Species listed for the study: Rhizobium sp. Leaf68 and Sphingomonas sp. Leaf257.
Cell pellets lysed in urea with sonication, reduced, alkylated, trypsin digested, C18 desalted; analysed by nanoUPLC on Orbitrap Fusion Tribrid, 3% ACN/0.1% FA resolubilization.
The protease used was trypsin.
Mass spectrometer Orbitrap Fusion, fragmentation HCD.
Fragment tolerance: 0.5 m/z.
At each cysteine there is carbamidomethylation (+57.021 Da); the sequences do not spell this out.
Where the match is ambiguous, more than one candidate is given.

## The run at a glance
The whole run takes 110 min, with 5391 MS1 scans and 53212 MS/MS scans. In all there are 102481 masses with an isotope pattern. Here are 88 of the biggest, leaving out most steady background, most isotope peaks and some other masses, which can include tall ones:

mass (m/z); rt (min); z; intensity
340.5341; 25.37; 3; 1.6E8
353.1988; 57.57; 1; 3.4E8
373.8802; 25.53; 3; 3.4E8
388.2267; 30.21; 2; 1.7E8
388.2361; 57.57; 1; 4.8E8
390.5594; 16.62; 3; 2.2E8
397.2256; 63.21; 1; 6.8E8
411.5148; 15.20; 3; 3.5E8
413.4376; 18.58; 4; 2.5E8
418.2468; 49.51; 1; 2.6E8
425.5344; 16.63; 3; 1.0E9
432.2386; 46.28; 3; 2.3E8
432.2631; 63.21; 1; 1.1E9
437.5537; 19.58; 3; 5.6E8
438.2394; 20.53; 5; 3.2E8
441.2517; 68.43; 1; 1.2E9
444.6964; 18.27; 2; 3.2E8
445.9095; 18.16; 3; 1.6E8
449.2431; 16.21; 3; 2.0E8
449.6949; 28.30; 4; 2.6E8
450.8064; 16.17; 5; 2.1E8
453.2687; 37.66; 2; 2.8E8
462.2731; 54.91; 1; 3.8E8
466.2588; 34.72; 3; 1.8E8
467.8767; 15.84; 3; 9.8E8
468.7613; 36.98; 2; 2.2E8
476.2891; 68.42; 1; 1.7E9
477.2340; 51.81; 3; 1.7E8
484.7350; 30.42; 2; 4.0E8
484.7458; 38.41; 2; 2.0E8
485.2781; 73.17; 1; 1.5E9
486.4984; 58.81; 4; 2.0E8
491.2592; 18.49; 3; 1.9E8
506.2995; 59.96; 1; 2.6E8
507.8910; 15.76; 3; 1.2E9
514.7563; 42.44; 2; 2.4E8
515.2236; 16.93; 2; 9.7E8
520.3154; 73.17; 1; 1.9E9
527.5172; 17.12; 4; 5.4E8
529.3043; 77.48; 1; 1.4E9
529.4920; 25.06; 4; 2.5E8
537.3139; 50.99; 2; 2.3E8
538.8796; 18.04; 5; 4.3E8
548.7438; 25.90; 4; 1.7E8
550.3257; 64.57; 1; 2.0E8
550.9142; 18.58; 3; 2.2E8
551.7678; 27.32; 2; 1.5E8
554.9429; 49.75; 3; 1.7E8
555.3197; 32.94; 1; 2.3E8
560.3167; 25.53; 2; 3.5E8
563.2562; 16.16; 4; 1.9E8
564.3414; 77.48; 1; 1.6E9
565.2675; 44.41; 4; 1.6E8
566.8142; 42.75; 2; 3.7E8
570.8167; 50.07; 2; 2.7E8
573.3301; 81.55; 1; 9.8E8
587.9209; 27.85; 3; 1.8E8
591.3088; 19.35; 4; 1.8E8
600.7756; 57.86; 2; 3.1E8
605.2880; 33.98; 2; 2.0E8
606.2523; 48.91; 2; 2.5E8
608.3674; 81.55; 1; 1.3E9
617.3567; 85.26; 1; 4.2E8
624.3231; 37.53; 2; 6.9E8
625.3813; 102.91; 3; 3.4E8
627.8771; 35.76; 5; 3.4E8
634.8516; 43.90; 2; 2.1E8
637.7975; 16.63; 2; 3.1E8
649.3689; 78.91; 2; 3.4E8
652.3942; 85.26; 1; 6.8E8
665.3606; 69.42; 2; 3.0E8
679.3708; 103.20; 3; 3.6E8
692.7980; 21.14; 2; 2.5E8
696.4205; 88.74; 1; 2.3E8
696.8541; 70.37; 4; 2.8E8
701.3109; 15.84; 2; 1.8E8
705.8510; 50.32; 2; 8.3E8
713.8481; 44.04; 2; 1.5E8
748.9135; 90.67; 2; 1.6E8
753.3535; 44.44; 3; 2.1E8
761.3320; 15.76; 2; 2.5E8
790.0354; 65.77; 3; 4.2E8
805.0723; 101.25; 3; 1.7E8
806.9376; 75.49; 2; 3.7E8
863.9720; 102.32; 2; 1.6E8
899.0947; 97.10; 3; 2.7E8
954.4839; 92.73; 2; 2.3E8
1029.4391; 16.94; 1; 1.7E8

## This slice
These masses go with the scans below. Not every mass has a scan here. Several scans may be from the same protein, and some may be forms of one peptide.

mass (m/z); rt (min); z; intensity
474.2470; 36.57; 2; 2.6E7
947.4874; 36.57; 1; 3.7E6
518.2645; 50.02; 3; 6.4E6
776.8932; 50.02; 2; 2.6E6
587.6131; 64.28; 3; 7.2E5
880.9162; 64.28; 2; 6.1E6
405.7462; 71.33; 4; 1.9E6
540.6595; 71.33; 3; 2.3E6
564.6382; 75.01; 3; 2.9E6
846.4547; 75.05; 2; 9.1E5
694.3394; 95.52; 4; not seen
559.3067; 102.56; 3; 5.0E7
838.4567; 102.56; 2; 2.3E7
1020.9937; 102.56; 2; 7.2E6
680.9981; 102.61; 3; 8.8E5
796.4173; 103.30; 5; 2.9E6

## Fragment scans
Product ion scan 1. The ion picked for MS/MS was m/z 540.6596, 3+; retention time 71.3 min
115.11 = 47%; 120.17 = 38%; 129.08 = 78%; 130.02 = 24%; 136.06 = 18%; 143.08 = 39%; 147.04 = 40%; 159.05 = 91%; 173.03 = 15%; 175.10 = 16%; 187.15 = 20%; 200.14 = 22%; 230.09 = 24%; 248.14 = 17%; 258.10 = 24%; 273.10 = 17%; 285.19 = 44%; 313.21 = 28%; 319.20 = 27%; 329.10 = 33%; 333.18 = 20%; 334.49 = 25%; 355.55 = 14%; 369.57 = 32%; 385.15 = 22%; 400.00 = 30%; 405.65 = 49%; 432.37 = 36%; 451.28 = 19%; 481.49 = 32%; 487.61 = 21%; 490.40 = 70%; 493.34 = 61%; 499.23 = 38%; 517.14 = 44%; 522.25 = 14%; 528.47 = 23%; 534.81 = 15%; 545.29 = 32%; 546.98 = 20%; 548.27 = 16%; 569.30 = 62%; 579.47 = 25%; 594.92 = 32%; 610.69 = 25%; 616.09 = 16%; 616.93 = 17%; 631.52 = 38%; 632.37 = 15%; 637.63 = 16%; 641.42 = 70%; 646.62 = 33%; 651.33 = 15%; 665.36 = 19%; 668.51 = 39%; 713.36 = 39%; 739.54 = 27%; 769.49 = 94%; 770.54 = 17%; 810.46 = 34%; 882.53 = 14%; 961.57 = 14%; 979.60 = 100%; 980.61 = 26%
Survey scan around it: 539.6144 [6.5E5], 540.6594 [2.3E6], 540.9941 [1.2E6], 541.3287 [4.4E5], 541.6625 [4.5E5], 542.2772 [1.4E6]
Matched peaks: [(147.04, "y1"), (248.14, "y2"), (319.20, "y3"), (432.37, "y4"), (569.30, "y5"), (285.19, "y5²⁺"), (668.51, "y6"), (769.49, "y7"), (385.15, "y7²⁺"), (882.53, "y8"), (979.60, "y9"), (490.40, "y9²⁺"), (546.98, "y10²⁺"), (646.62, "y12²⁺"), (739.54, "y13²⁺"), (493.34, "y13³⁺"), (143.08, "b2"), (329.10, "b3"), (641.42, "b6"), (369.57, "b7²⁺"), (594.92, "b11²⁺"), (129.08, "y1-H2O"), (961.57, "y9-H2O"), (115.11, "a2"), (651.33, "b12²⁺ or y6-NH3"), (534.81, "precursor-H2O³⁺"), (159.05, "immonium W"), (770.54, "y7 isotope"), (980.61, "y9 isotope")]
Ranking:
#1 AAWAKLPITVHIATK: 0.99
Source protein: a variant or close relative of FdhF/YdeP family oxidoreductase (N4G62_17885, A0ABU5LVE4, Sphingomonas sanguinis)

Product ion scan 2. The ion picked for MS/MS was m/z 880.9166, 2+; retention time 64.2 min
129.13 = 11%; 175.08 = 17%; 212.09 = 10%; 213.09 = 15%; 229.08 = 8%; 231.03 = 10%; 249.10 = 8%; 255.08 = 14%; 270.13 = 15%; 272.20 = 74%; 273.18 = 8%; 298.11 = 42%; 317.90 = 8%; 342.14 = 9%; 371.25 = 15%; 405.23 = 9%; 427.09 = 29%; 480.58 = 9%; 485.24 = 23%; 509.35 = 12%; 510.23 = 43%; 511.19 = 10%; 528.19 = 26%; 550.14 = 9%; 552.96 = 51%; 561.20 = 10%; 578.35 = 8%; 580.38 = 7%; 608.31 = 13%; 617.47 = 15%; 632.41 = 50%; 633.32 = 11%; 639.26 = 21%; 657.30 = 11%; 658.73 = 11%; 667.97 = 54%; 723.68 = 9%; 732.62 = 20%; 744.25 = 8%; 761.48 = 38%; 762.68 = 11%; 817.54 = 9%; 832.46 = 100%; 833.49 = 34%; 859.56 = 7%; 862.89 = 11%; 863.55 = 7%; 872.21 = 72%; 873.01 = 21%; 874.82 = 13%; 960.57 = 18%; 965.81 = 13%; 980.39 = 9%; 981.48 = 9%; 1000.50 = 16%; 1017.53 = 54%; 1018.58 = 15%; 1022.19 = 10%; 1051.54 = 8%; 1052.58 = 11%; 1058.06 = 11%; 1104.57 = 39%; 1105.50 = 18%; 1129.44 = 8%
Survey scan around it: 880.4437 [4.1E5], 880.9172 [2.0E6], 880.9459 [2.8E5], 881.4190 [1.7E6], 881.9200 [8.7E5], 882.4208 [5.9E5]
Matched peaks: [(175.08, "y1"), (272.20, "y2"), (371.25, "y3"), (485.24, "y4"), (632.41, "y5"), (761.48, "y6"), (832.46, "y7"), (960.57, "y8"), (1017.53, "y9"), (509.35, "y9²⁺"), (1104.57, "y10"), (552.96, "y10²⁺"), (617.47, "y11²⁺"), (667.97, "y12²⁺"), (732.62, "y13²⁺"), (298.11, "b2"), (427.09, "b3"), (528.19, "b4"), (657.30, "b5"), (744.25, "b6"), (1129.44, "b10"), (510.23, "b4-H2O"), (639.26, "b5-H2O"), (270.13, "a2"), (1000.50, "b9 or y9-NH3"), (872.21, "precursor-H2O²⁺"), (633.32, "y5 isotope"), (762.68, "y6 isotope"), (833.49, "y7 isotope"), (1018.58, "y9 isotope"), (1105.50, "y10 isotope")]
Ranking:
#1 [Gln->pyro-Glu]-QWETESGKAEFNVPR: 0.99
Source protein: a variant or close relative of FdhF/YdeP family oxidoreductase (N4G62_17885, A0ABU5LVE4, Sphingomonas sanguinis)

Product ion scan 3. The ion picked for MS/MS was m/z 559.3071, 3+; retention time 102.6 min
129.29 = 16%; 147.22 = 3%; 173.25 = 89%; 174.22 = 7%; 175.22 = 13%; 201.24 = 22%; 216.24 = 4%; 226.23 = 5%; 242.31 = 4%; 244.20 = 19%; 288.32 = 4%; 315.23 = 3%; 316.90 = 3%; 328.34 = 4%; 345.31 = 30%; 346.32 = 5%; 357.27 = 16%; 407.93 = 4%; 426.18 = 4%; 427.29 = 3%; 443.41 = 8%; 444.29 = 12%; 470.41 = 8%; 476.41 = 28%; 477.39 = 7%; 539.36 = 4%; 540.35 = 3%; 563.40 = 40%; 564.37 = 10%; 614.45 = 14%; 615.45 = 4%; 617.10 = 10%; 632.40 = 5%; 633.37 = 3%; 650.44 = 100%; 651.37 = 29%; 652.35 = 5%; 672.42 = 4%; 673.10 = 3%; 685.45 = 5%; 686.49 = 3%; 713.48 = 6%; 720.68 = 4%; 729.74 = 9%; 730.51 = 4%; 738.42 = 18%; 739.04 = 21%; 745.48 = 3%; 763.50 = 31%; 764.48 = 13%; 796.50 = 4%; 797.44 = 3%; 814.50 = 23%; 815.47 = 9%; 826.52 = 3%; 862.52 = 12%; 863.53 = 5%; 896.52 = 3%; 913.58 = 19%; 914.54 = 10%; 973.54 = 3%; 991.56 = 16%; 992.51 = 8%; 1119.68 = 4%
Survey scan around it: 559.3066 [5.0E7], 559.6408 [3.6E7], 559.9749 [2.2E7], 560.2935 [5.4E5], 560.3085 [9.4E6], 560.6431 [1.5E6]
Matched peaks: [(175.22, "y1"), (288.32, "y2"), (345.31, "y3"), (476.41, "y4"), (563.40, "y5"), (650.44, "y6"), (763.50, "y7"), (862.52, "y8"), (991.56, "y9"), (1119.68, "y10"), (617.10, "y11²⁺"), (738.42, "y13²⁺"), (201.24, "b2"), (315.23, "b3"), (444.29, "b4"), (685.45, "b6"), (814.50, "b7"), (407.93, "b7²⁺"), (913.58, "b8"), (328.34, "y3-NH3"), (632.40, "y6-H2O"), (745.48, "y7-H2O"), (672.42, "y12-H2O²⁺"), (426.18, "b4-H2O"), (539.36, "b5-H2O"), (796.50, "b7-H2O"), (896.52, "b8-NH3"), (173.25, "a2"), (477.39, "y4 isotope"), (564.37, "y5 isotope"), (651.37, "y6 isotope"), (764.48, "y7 isotope"), (815.47, "b7 isotope"), (863.53, "y8 isotope"), (914.54, "b8 isotope"), (992.51, "y9 isotope")]
Ranking:
#1 SLNEIKEVLSSMGLR: 0.99
Source protein: DNA-directed RNA polymerase subunit alpha (rpoA, A0ABU5LQ60, Sphingomonas sanguinis)

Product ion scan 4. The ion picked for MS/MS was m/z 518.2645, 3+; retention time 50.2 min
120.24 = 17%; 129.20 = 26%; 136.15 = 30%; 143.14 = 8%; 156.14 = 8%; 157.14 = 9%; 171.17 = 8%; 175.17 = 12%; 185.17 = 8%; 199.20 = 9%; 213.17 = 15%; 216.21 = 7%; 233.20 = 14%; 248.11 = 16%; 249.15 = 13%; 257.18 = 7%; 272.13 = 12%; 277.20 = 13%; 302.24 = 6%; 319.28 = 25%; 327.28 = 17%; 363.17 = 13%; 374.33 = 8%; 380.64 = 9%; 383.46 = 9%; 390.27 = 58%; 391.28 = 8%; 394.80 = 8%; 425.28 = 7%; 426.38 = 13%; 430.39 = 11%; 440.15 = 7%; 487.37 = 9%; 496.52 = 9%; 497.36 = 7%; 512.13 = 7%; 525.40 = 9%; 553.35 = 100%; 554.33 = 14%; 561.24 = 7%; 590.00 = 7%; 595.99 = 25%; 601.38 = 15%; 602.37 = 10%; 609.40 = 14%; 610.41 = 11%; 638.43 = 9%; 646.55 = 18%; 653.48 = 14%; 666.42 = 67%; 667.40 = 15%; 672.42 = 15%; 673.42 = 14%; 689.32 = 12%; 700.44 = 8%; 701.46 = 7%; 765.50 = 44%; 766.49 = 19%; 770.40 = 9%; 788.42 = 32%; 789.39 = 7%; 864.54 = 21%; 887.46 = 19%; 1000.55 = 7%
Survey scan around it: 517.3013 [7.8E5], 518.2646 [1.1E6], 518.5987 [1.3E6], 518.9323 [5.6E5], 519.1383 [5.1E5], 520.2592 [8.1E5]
Matched peaks: [(175.17, "y1"), (319.28, "y3"), (390.27, "y4"), (553.35, "y5"), (277.20, "y5²⁺"), (666.42, "y6"), (765.50, "y7"), (383.46, "y7²⁺"), (864.54, "y8"), (595.99, "y11²⁺"), (653.48, "y12²⁺"), (248.11, "b2"), (363.17, "b3"), (561.24, "b5"), (689.32, "b6"), (788.42, "b7"), (394.80, "b7²⁺"), (887.46, "b8"), (1000.55, "b9"), (157.14, "y1-H2O"), (302.24, "y3-NH3"), (770.40, "b7-H2O"), (136.15, "immonium Y"), (391.28, "y4 isotope"), (554.33, "y5 isotope"), (667.40, "y6 isotope"), (766.49, "y7 isotope"), (789.39, "b7 isotope")]
Ranking:
#1 SCDPTKVVLYASGR: 0.99
Source protein: a variant or close relative of FdhF/YdeP family oxidoreductase (N4G62_17885, A0ABU5LVE4, Sphingomonas sanguinis)

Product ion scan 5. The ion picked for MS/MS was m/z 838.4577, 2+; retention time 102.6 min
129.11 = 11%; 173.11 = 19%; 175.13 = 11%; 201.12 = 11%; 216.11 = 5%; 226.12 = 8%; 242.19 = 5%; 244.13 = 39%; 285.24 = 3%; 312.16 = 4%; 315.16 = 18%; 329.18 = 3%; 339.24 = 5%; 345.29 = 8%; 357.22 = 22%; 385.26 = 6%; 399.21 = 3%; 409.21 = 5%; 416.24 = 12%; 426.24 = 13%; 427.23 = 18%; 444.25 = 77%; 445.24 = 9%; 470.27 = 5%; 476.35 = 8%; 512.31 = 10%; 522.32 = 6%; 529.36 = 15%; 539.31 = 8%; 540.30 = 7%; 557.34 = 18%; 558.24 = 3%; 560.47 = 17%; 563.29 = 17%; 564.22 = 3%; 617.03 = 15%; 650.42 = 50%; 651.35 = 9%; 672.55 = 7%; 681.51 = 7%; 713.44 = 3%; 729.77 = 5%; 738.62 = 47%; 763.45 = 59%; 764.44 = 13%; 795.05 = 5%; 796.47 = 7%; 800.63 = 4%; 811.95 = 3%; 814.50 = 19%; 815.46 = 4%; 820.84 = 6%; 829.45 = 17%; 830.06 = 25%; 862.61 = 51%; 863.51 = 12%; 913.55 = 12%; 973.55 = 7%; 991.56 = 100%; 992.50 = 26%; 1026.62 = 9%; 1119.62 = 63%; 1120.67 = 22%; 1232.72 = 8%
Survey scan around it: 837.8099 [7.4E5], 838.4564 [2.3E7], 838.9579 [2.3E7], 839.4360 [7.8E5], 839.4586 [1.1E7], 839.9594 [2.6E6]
The same neutral mass as scan 3, in a different charge state and at about the same time. The peaks in common include scan 3's y5, y6, y7, y8, y9, y10, y11²⁺ and y13²⁺.
Matched peaks: [(175.13, "y1"), (345.29, "y3"), (476.35, "y4"), (563.29, "y5"), (650.42, "y6"), (763.45, "y7"), (862.61, "y8"), (991.56, "y9"), (1119.62, "y10"), (560.47, "y10²⁺"), (1232.72, "y11"), (617.03, "y11²⁺"), (681.51, "y12²⁺"), (738.62, "y13²⁺"), (795.05, "y14²⁺"), (201.12, "b2"), (315.16, "b3"), (444.25, "b4"), (557.34, "b5"), (814.50, "b7"), (913.55, "b8"), (1026.62, "b9"), (973.55, "y9-H2O"), (672.55, "y12-H2O²⁺"), (426.24, "b4-H2O"), (427.23, "b4-NH3"), (539.31, "b5-H2O"), (796.47, "b7-H2O"), (173.11, "a2"), (416.24, "a4"), (529.36, "a5"), (829.45, "precursor-H2O²⁺"), (445.24, "b4 isotope"), (558.24, "b5 isotope"), (564.22, "y5 isotope"), (651.35, "y6 isotope"), (764.44, "y7 isotope"), (815.46, "b7 isotope"), (863.51, "y8 isotope"), (992.50, "y9 isotope"), (1120.67, "y10 isotope")]
Ranking:
#1 SLNEIKEVLSSMGLR: 0.99
Source protein: DNA-directed RNA polymerase subunit alpha (rpoA, A0ABU5LQ60, Sphingomonas sanguinis)

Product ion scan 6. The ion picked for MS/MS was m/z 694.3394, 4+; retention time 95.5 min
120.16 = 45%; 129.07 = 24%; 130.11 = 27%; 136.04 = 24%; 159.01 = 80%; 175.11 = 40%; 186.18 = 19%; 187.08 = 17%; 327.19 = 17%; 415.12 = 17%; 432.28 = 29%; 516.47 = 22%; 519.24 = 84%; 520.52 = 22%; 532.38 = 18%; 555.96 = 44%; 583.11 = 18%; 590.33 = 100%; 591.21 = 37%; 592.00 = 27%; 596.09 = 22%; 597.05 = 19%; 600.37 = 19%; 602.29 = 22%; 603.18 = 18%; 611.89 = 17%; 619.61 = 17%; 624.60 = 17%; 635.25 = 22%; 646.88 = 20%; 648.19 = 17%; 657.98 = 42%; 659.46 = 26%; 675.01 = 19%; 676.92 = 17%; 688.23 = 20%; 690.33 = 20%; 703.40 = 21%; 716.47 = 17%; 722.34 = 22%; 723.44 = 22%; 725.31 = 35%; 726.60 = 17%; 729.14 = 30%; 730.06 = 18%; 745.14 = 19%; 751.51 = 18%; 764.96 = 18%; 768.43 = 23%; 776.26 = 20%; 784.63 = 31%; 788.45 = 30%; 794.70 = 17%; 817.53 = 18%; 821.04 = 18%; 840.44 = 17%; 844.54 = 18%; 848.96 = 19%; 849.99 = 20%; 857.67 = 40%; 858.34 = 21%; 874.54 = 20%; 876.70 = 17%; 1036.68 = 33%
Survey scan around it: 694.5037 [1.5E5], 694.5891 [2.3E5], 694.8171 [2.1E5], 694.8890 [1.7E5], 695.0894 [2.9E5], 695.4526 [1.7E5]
Matched peaks: [(175.11, "y1"), (432.28, "y3"), (519.24, "y4"), (590.33, "y5"), (703.40, "y6"), (817.53, "y7"), (874.54, "y8"), (725.31, "b5"), (532.38, "b8²⁺"), (690.33, "b11²⁺"), (784.63, "b13²⁺"), (857.67, "b14²⁺"), (1036.68, "b17²⁺"), (848.96, "b14-H2O²⁺"), (415.12, "b3-H2O or y3-NH3"), (120.16, "immonium F"), (136.04, "immonium Y"), (159.01, "immonium W"), (591.21, "y5 isotope")]
Ranking:
#1 FREYEKPLNSDTSFWGNLASWAR: 0.99
Source protein: DUF885 family protein (N4G62_01490, A0ABU5LL97, Sphingomonas sanguinis)

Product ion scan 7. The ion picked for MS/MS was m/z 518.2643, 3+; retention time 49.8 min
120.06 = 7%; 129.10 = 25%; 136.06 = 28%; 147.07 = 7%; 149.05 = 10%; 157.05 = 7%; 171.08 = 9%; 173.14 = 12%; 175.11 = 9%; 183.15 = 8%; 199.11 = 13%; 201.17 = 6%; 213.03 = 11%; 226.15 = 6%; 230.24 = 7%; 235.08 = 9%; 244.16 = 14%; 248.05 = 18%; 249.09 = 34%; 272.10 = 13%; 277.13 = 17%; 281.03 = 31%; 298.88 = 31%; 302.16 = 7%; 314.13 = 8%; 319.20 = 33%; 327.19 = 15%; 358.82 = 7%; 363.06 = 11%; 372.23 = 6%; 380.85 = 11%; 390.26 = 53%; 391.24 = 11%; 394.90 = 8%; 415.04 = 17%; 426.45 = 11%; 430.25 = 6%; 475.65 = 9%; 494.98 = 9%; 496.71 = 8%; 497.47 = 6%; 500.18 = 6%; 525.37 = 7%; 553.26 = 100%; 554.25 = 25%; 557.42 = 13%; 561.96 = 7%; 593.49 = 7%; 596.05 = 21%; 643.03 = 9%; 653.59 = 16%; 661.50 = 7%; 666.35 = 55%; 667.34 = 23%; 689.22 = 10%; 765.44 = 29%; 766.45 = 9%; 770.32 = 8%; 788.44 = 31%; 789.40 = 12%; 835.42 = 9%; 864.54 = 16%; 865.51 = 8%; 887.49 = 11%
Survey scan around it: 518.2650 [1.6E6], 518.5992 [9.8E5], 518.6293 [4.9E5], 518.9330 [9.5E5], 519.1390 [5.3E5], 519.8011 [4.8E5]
The same precursor as scan 4 and at about the same time. Recurring here: that scan's y4, y5, y5²⁺, y6, y7, y8, y11²⁺ and y12²⁺.
Matched peaks: [(175.11, "y1"), (319.20, "y3"), (390.26, "y4"), (553.26, "y5"), (277.13, "y5²⁺"), (666.35, "y6"), (765.44, "y7"), (864.54, "y8"), (496.71, "y9²⁺"), (596.05, "y11²⁺"), (653.59, "y12²⁺"), (248.05, "b2"), (363.06, "b3"), (689.22, "b6"), (788.44, "b7"), (394.90, "b7²⁺"), (887.49, "b8"), (661.50, "b12²⁺"), (157.05, "y1-H2O"), (302.16, "y3-NH3"), (372.23, "y4-H2O"), (770.32, "b7-H2O"), (136.06, "immonium Y"), (391.24, "y4 isotope"), (554.25, "y5 isotope"), (667.34, "y6 isotope"), (766.45, "y7 isotope"), (789.40, "b7 isotope"), (865.51, "y8 isotope")]
Ranking:
#1 SCDPTKVVLYASGR: 0.99
Source protein: a variant or close relative of FdhF/YdeP family oxidoreductase (N4G62_17885, A0ABU5LVE4, Sphingomonas sanguinis)

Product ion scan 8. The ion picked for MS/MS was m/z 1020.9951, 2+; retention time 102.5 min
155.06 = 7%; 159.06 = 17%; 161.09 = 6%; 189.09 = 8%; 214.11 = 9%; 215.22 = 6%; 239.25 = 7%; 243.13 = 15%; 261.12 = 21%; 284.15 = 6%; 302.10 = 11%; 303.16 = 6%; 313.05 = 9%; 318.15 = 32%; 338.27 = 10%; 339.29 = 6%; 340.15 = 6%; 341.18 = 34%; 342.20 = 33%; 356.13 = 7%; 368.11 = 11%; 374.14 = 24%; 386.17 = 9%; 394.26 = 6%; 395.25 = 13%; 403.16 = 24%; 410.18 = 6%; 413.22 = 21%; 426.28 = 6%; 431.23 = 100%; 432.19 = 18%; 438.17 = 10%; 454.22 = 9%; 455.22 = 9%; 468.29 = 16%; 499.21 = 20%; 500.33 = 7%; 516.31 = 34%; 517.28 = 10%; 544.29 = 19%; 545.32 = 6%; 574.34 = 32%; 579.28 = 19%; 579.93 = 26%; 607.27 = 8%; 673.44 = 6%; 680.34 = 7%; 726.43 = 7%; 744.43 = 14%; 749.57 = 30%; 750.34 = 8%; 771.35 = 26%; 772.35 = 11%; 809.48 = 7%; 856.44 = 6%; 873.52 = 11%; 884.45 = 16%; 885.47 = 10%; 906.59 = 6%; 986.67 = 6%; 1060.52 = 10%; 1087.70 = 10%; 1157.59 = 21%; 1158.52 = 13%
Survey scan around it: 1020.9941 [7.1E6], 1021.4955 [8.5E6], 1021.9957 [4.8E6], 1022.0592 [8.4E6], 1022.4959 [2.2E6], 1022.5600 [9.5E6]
Matched peaks: [(607.27, "y5"), (1060.52, "y9"), (1157.59, "y10"), (579.28, "y10²⁺"), (749.57, "y13²⁺"), (302.10, "b3"), (431.23, "b4"), (544.29, "b5"), (884.45, "b8"), (284.15, "b3-H2O"), (413.22, "b4-H2O"), (680.34, "b7-H2O"), (403.16, "a4"), (516.31, "a5"), (856.44, "a8"), (159.06, "immonium W"), (432.19, "b4 isotope"), (545.32, "b5 isotope"), (885.47, "b8 isotope"), (1158.52, "y10 isotope")]
Ranking:
#1 LGMEIPGWPPENIEEMAK: 0.90
Source protein: DNA-directed RNA polymerase subunit alpha (rpoA, A0ABU5LQ60, Sphingomonas sanguinis)

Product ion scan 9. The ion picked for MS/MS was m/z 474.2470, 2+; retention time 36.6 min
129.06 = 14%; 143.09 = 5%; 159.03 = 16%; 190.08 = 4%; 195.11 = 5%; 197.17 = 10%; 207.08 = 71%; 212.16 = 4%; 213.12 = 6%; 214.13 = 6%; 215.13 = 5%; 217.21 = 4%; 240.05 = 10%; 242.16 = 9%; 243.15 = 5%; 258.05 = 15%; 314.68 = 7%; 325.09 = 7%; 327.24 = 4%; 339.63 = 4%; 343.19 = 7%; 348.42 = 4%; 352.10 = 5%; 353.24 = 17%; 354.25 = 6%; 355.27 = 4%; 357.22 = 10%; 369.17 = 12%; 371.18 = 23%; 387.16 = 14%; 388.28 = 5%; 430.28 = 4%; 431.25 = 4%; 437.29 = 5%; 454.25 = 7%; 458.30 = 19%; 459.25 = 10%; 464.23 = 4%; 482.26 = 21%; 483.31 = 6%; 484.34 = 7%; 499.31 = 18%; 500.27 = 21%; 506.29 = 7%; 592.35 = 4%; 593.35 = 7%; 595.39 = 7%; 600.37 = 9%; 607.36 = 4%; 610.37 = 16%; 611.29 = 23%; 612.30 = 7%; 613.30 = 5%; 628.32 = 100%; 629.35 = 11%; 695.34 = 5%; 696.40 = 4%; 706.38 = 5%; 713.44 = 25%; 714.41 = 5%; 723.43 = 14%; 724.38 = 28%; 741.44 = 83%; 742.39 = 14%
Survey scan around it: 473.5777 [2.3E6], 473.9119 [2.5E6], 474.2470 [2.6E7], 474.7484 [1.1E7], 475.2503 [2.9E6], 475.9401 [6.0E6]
Matched peaks: [(207.08, "y2"), (706.38, "y6"), (242.16, "b2"), (371.18, "b3"), (499.31, "b4"), (628.32, "b5"), (741.44, "b6"), (353.24, "b3-H2O"), (482.26, "b4-NH3"), (610.37, "b5-H2O"), (611.29, "b5-NH3"), (723.43, "b6-H2O"), (724.38, "b6-NH3"), (214.13, "a2"), (343.19, "a3"), (600.37, "a5"), (713.44, "a6"), (483.31, "b4-NH3 isotope"), (612.30, "b5-NH3 isotope"), (629.35, "b5 isotope"), (742.39, "b6 isotope")]
Ranking:
#1 KLEQEIMG: 0.99
Source protein: DNA-directed RNA polymerase subunit alpha (rpoA, A0ABU5LQ60, Sphingomonas sanguinis)

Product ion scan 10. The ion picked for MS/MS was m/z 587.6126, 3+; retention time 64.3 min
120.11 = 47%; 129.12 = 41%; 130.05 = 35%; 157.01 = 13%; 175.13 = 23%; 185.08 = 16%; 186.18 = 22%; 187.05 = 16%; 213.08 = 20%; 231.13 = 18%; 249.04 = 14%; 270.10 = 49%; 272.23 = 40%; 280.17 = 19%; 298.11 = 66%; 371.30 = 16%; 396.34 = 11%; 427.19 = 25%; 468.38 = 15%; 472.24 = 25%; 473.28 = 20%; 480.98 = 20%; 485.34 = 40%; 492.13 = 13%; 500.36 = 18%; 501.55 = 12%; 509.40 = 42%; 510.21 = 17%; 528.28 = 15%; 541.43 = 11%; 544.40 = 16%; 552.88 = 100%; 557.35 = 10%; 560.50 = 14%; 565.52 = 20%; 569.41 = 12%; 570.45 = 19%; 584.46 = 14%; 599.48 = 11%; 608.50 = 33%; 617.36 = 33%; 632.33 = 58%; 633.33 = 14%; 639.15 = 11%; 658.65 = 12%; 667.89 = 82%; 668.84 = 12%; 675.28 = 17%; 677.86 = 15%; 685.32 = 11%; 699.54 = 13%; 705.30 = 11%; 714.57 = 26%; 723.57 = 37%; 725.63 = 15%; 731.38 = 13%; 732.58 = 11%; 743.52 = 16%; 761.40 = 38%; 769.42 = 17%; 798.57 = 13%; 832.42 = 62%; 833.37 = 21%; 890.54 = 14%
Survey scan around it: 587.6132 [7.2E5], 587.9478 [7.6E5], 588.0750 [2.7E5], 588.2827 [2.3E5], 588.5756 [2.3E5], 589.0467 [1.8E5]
The same neutral mass as scan 2, in a different charge state and at about the same time. The peaks in common include that scan's y4, y5, y6, y7, y9²⁺, y10²⁺, y11²⁺ and y12²⁺.
Matched peaks: [(175.13, "y1"), (272.23, "y2"), (371.30, "y3"), (186.18, "y3²⁺"), (485.34, "y4"), (632.33, "y5"), (761.40, "y6"), (832.42, "y7"), (480.98, "y8²⁺"), (509.40, "y9²⁺"), (552.88, "y10²⁺"), (617.36, "y11²⁺"), (667.89, "y12²⁺"), (298.11, "b2"), (427.19, "b3"), (528.28, "b4"), (565.52, "b10²⁺"), (270.10, "a2"), (639.15, "b5-H2O or b11²⁺"), (120.11, "immonium F"), (633.33, "y5 isotope"), (833.37, "y7 isotope")]
Ranking:
#1 [Gln->pyro-Glu]-QWETESGKAEFNVPR: 0.99
Source protein: a variant or close relative of FdhF/YdeP family oxidoreductase (N4G62_17885, A0ABU5LVE4, Sphingomonas sanguinis)

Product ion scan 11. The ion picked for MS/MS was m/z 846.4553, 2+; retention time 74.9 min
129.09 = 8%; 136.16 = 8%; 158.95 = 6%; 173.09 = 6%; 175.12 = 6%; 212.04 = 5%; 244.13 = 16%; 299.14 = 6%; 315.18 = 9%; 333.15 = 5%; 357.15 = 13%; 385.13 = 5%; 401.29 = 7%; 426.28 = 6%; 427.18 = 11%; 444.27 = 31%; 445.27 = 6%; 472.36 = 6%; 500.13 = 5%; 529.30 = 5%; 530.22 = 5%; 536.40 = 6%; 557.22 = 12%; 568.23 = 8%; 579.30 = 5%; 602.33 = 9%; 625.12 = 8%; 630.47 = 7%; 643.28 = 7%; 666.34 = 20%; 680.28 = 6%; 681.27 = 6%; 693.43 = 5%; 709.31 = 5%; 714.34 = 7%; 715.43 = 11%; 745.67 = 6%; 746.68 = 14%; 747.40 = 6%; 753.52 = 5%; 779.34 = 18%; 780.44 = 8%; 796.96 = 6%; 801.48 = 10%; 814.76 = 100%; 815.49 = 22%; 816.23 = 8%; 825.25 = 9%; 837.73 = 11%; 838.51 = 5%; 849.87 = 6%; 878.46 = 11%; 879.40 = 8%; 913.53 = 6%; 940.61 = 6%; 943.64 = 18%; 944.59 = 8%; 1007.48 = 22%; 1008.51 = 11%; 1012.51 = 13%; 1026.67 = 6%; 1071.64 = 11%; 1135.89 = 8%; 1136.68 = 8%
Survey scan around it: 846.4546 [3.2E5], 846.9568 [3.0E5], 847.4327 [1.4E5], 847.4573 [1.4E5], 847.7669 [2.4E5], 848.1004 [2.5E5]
Against scan 5, this peptide measures about 16.00 Da heavier. Recurring here: that scan's b3, b4, b5, b7, b8, b9 and y1. Moved by the same mass: that scan's y5 to 579.30, y6 to 666.34, y7 to 779.34, y8 to 878.46, y9 to 1007.48.
Matched peaks: [(175.12, "y1"), (579.30, "y5"), (666.34, "y6"), (779.34, "y7"), (878.46, "y8"), (1007.48, "y9"), (625.12, "y11²⁺"), (746.68, "y13²⁺"), (315.18, "b3"), (444.27, "b4"), (557.22, "b5"), (814.76, "b7"), (913.53, "b8"), (1026.67, "b9"), (426.28, "b4-H2O"), (427.18, "b4-NH3"), (173.09, "a2"), (529.30, "a5"), (837.73, "precursor-H2O²⁺"), (445.27, "b4 isotope"), (780.44, "y7 isotope")]
Ranking:
#1 SLNEIKEVLSSM[Oxidation]GLR: 0.99
Source protein: DNA-directed RNA polymerase subunit alpha (rpoA, A0ABU5LQ60, Sphingomonas sanguinis)

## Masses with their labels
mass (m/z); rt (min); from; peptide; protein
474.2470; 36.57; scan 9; KLEQEIMG; rpoA
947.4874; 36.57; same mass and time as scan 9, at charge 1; KLEQEIMG; rpoA
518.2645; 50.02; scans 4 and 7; SCDPTKVVLYASGR; a variant or close relative of FdhF/YdeP family oxidoreductase (A0ABU5LVE4)
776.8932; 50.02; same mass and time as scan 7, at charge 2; SCDPTKVVLYASGR; a variant or close relative of FdhF/YdeP family oxidoreductase (A0ABU5LVE4)
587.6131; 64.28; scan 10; [Gln->pyro-Glu]-QWETESGKAEFNVPR; a variant or close relative of FdhF/YdeP family oxidoreductase (A0ABU5LVE4)
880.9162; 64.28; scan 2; [Gln->pyro-Glu]-QWETESGKAEFNVPR; a variant or close relative of FdhF/YdeP family oxidoreductase (A0ABU5LVE4)
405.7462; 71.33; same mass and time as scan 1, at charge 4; AAWAKLPITVHIATK; a variant or close relative of FdhF/YdeP family oxidoreductase (A0ABU5LVE4)
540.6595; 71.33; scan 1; AAWAKLPITVHIATK; a variant or close relative of FdhF/YdeP family oxidoreductase (A0ABU5LVE4)
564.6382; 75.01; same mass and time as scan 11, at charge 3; SLNEIKEVLSSM[Oxidation]GLR; rpoA
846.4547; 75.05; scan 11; SLNEIKEVLSSM[Oxidation]GLR; rpoA
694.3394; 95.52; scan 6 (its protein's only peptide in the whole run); FREYEKPLNSDTSFWGNLASWAR; DUF885 family protein (A0ABU5LL97) (rests on one peptide)
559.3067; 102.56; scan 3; SLNEIKEVLSSMGLR; rpoA
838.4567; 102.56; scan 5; SLNEIKEVLSSMGLR; rpoA
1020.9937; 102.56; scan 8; LGMEIPGWPPENIEEMAK; rpoA
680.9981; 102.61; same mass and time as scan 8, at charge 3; LGMEIPGWPPENIEEMAK; rpoA
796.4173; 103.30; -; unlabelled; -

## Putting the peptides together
- Scans 1, 2, 4, 7 and 10: 3 peptides of FdhF/YdeP family oxidoreductase (N4G62_17885, A0ABU5LVE4, Sphingomonas sanguinis) or of its close relatives.
- Scans 3, 5, 8, 9 and 11: 3 peptides of DNA-directed RNA polymerase subunit alpha (rpoA, A0ABU5LQ60, Sphingomonas sanguinis). These scans cover residues 314-354 of its 354 residues.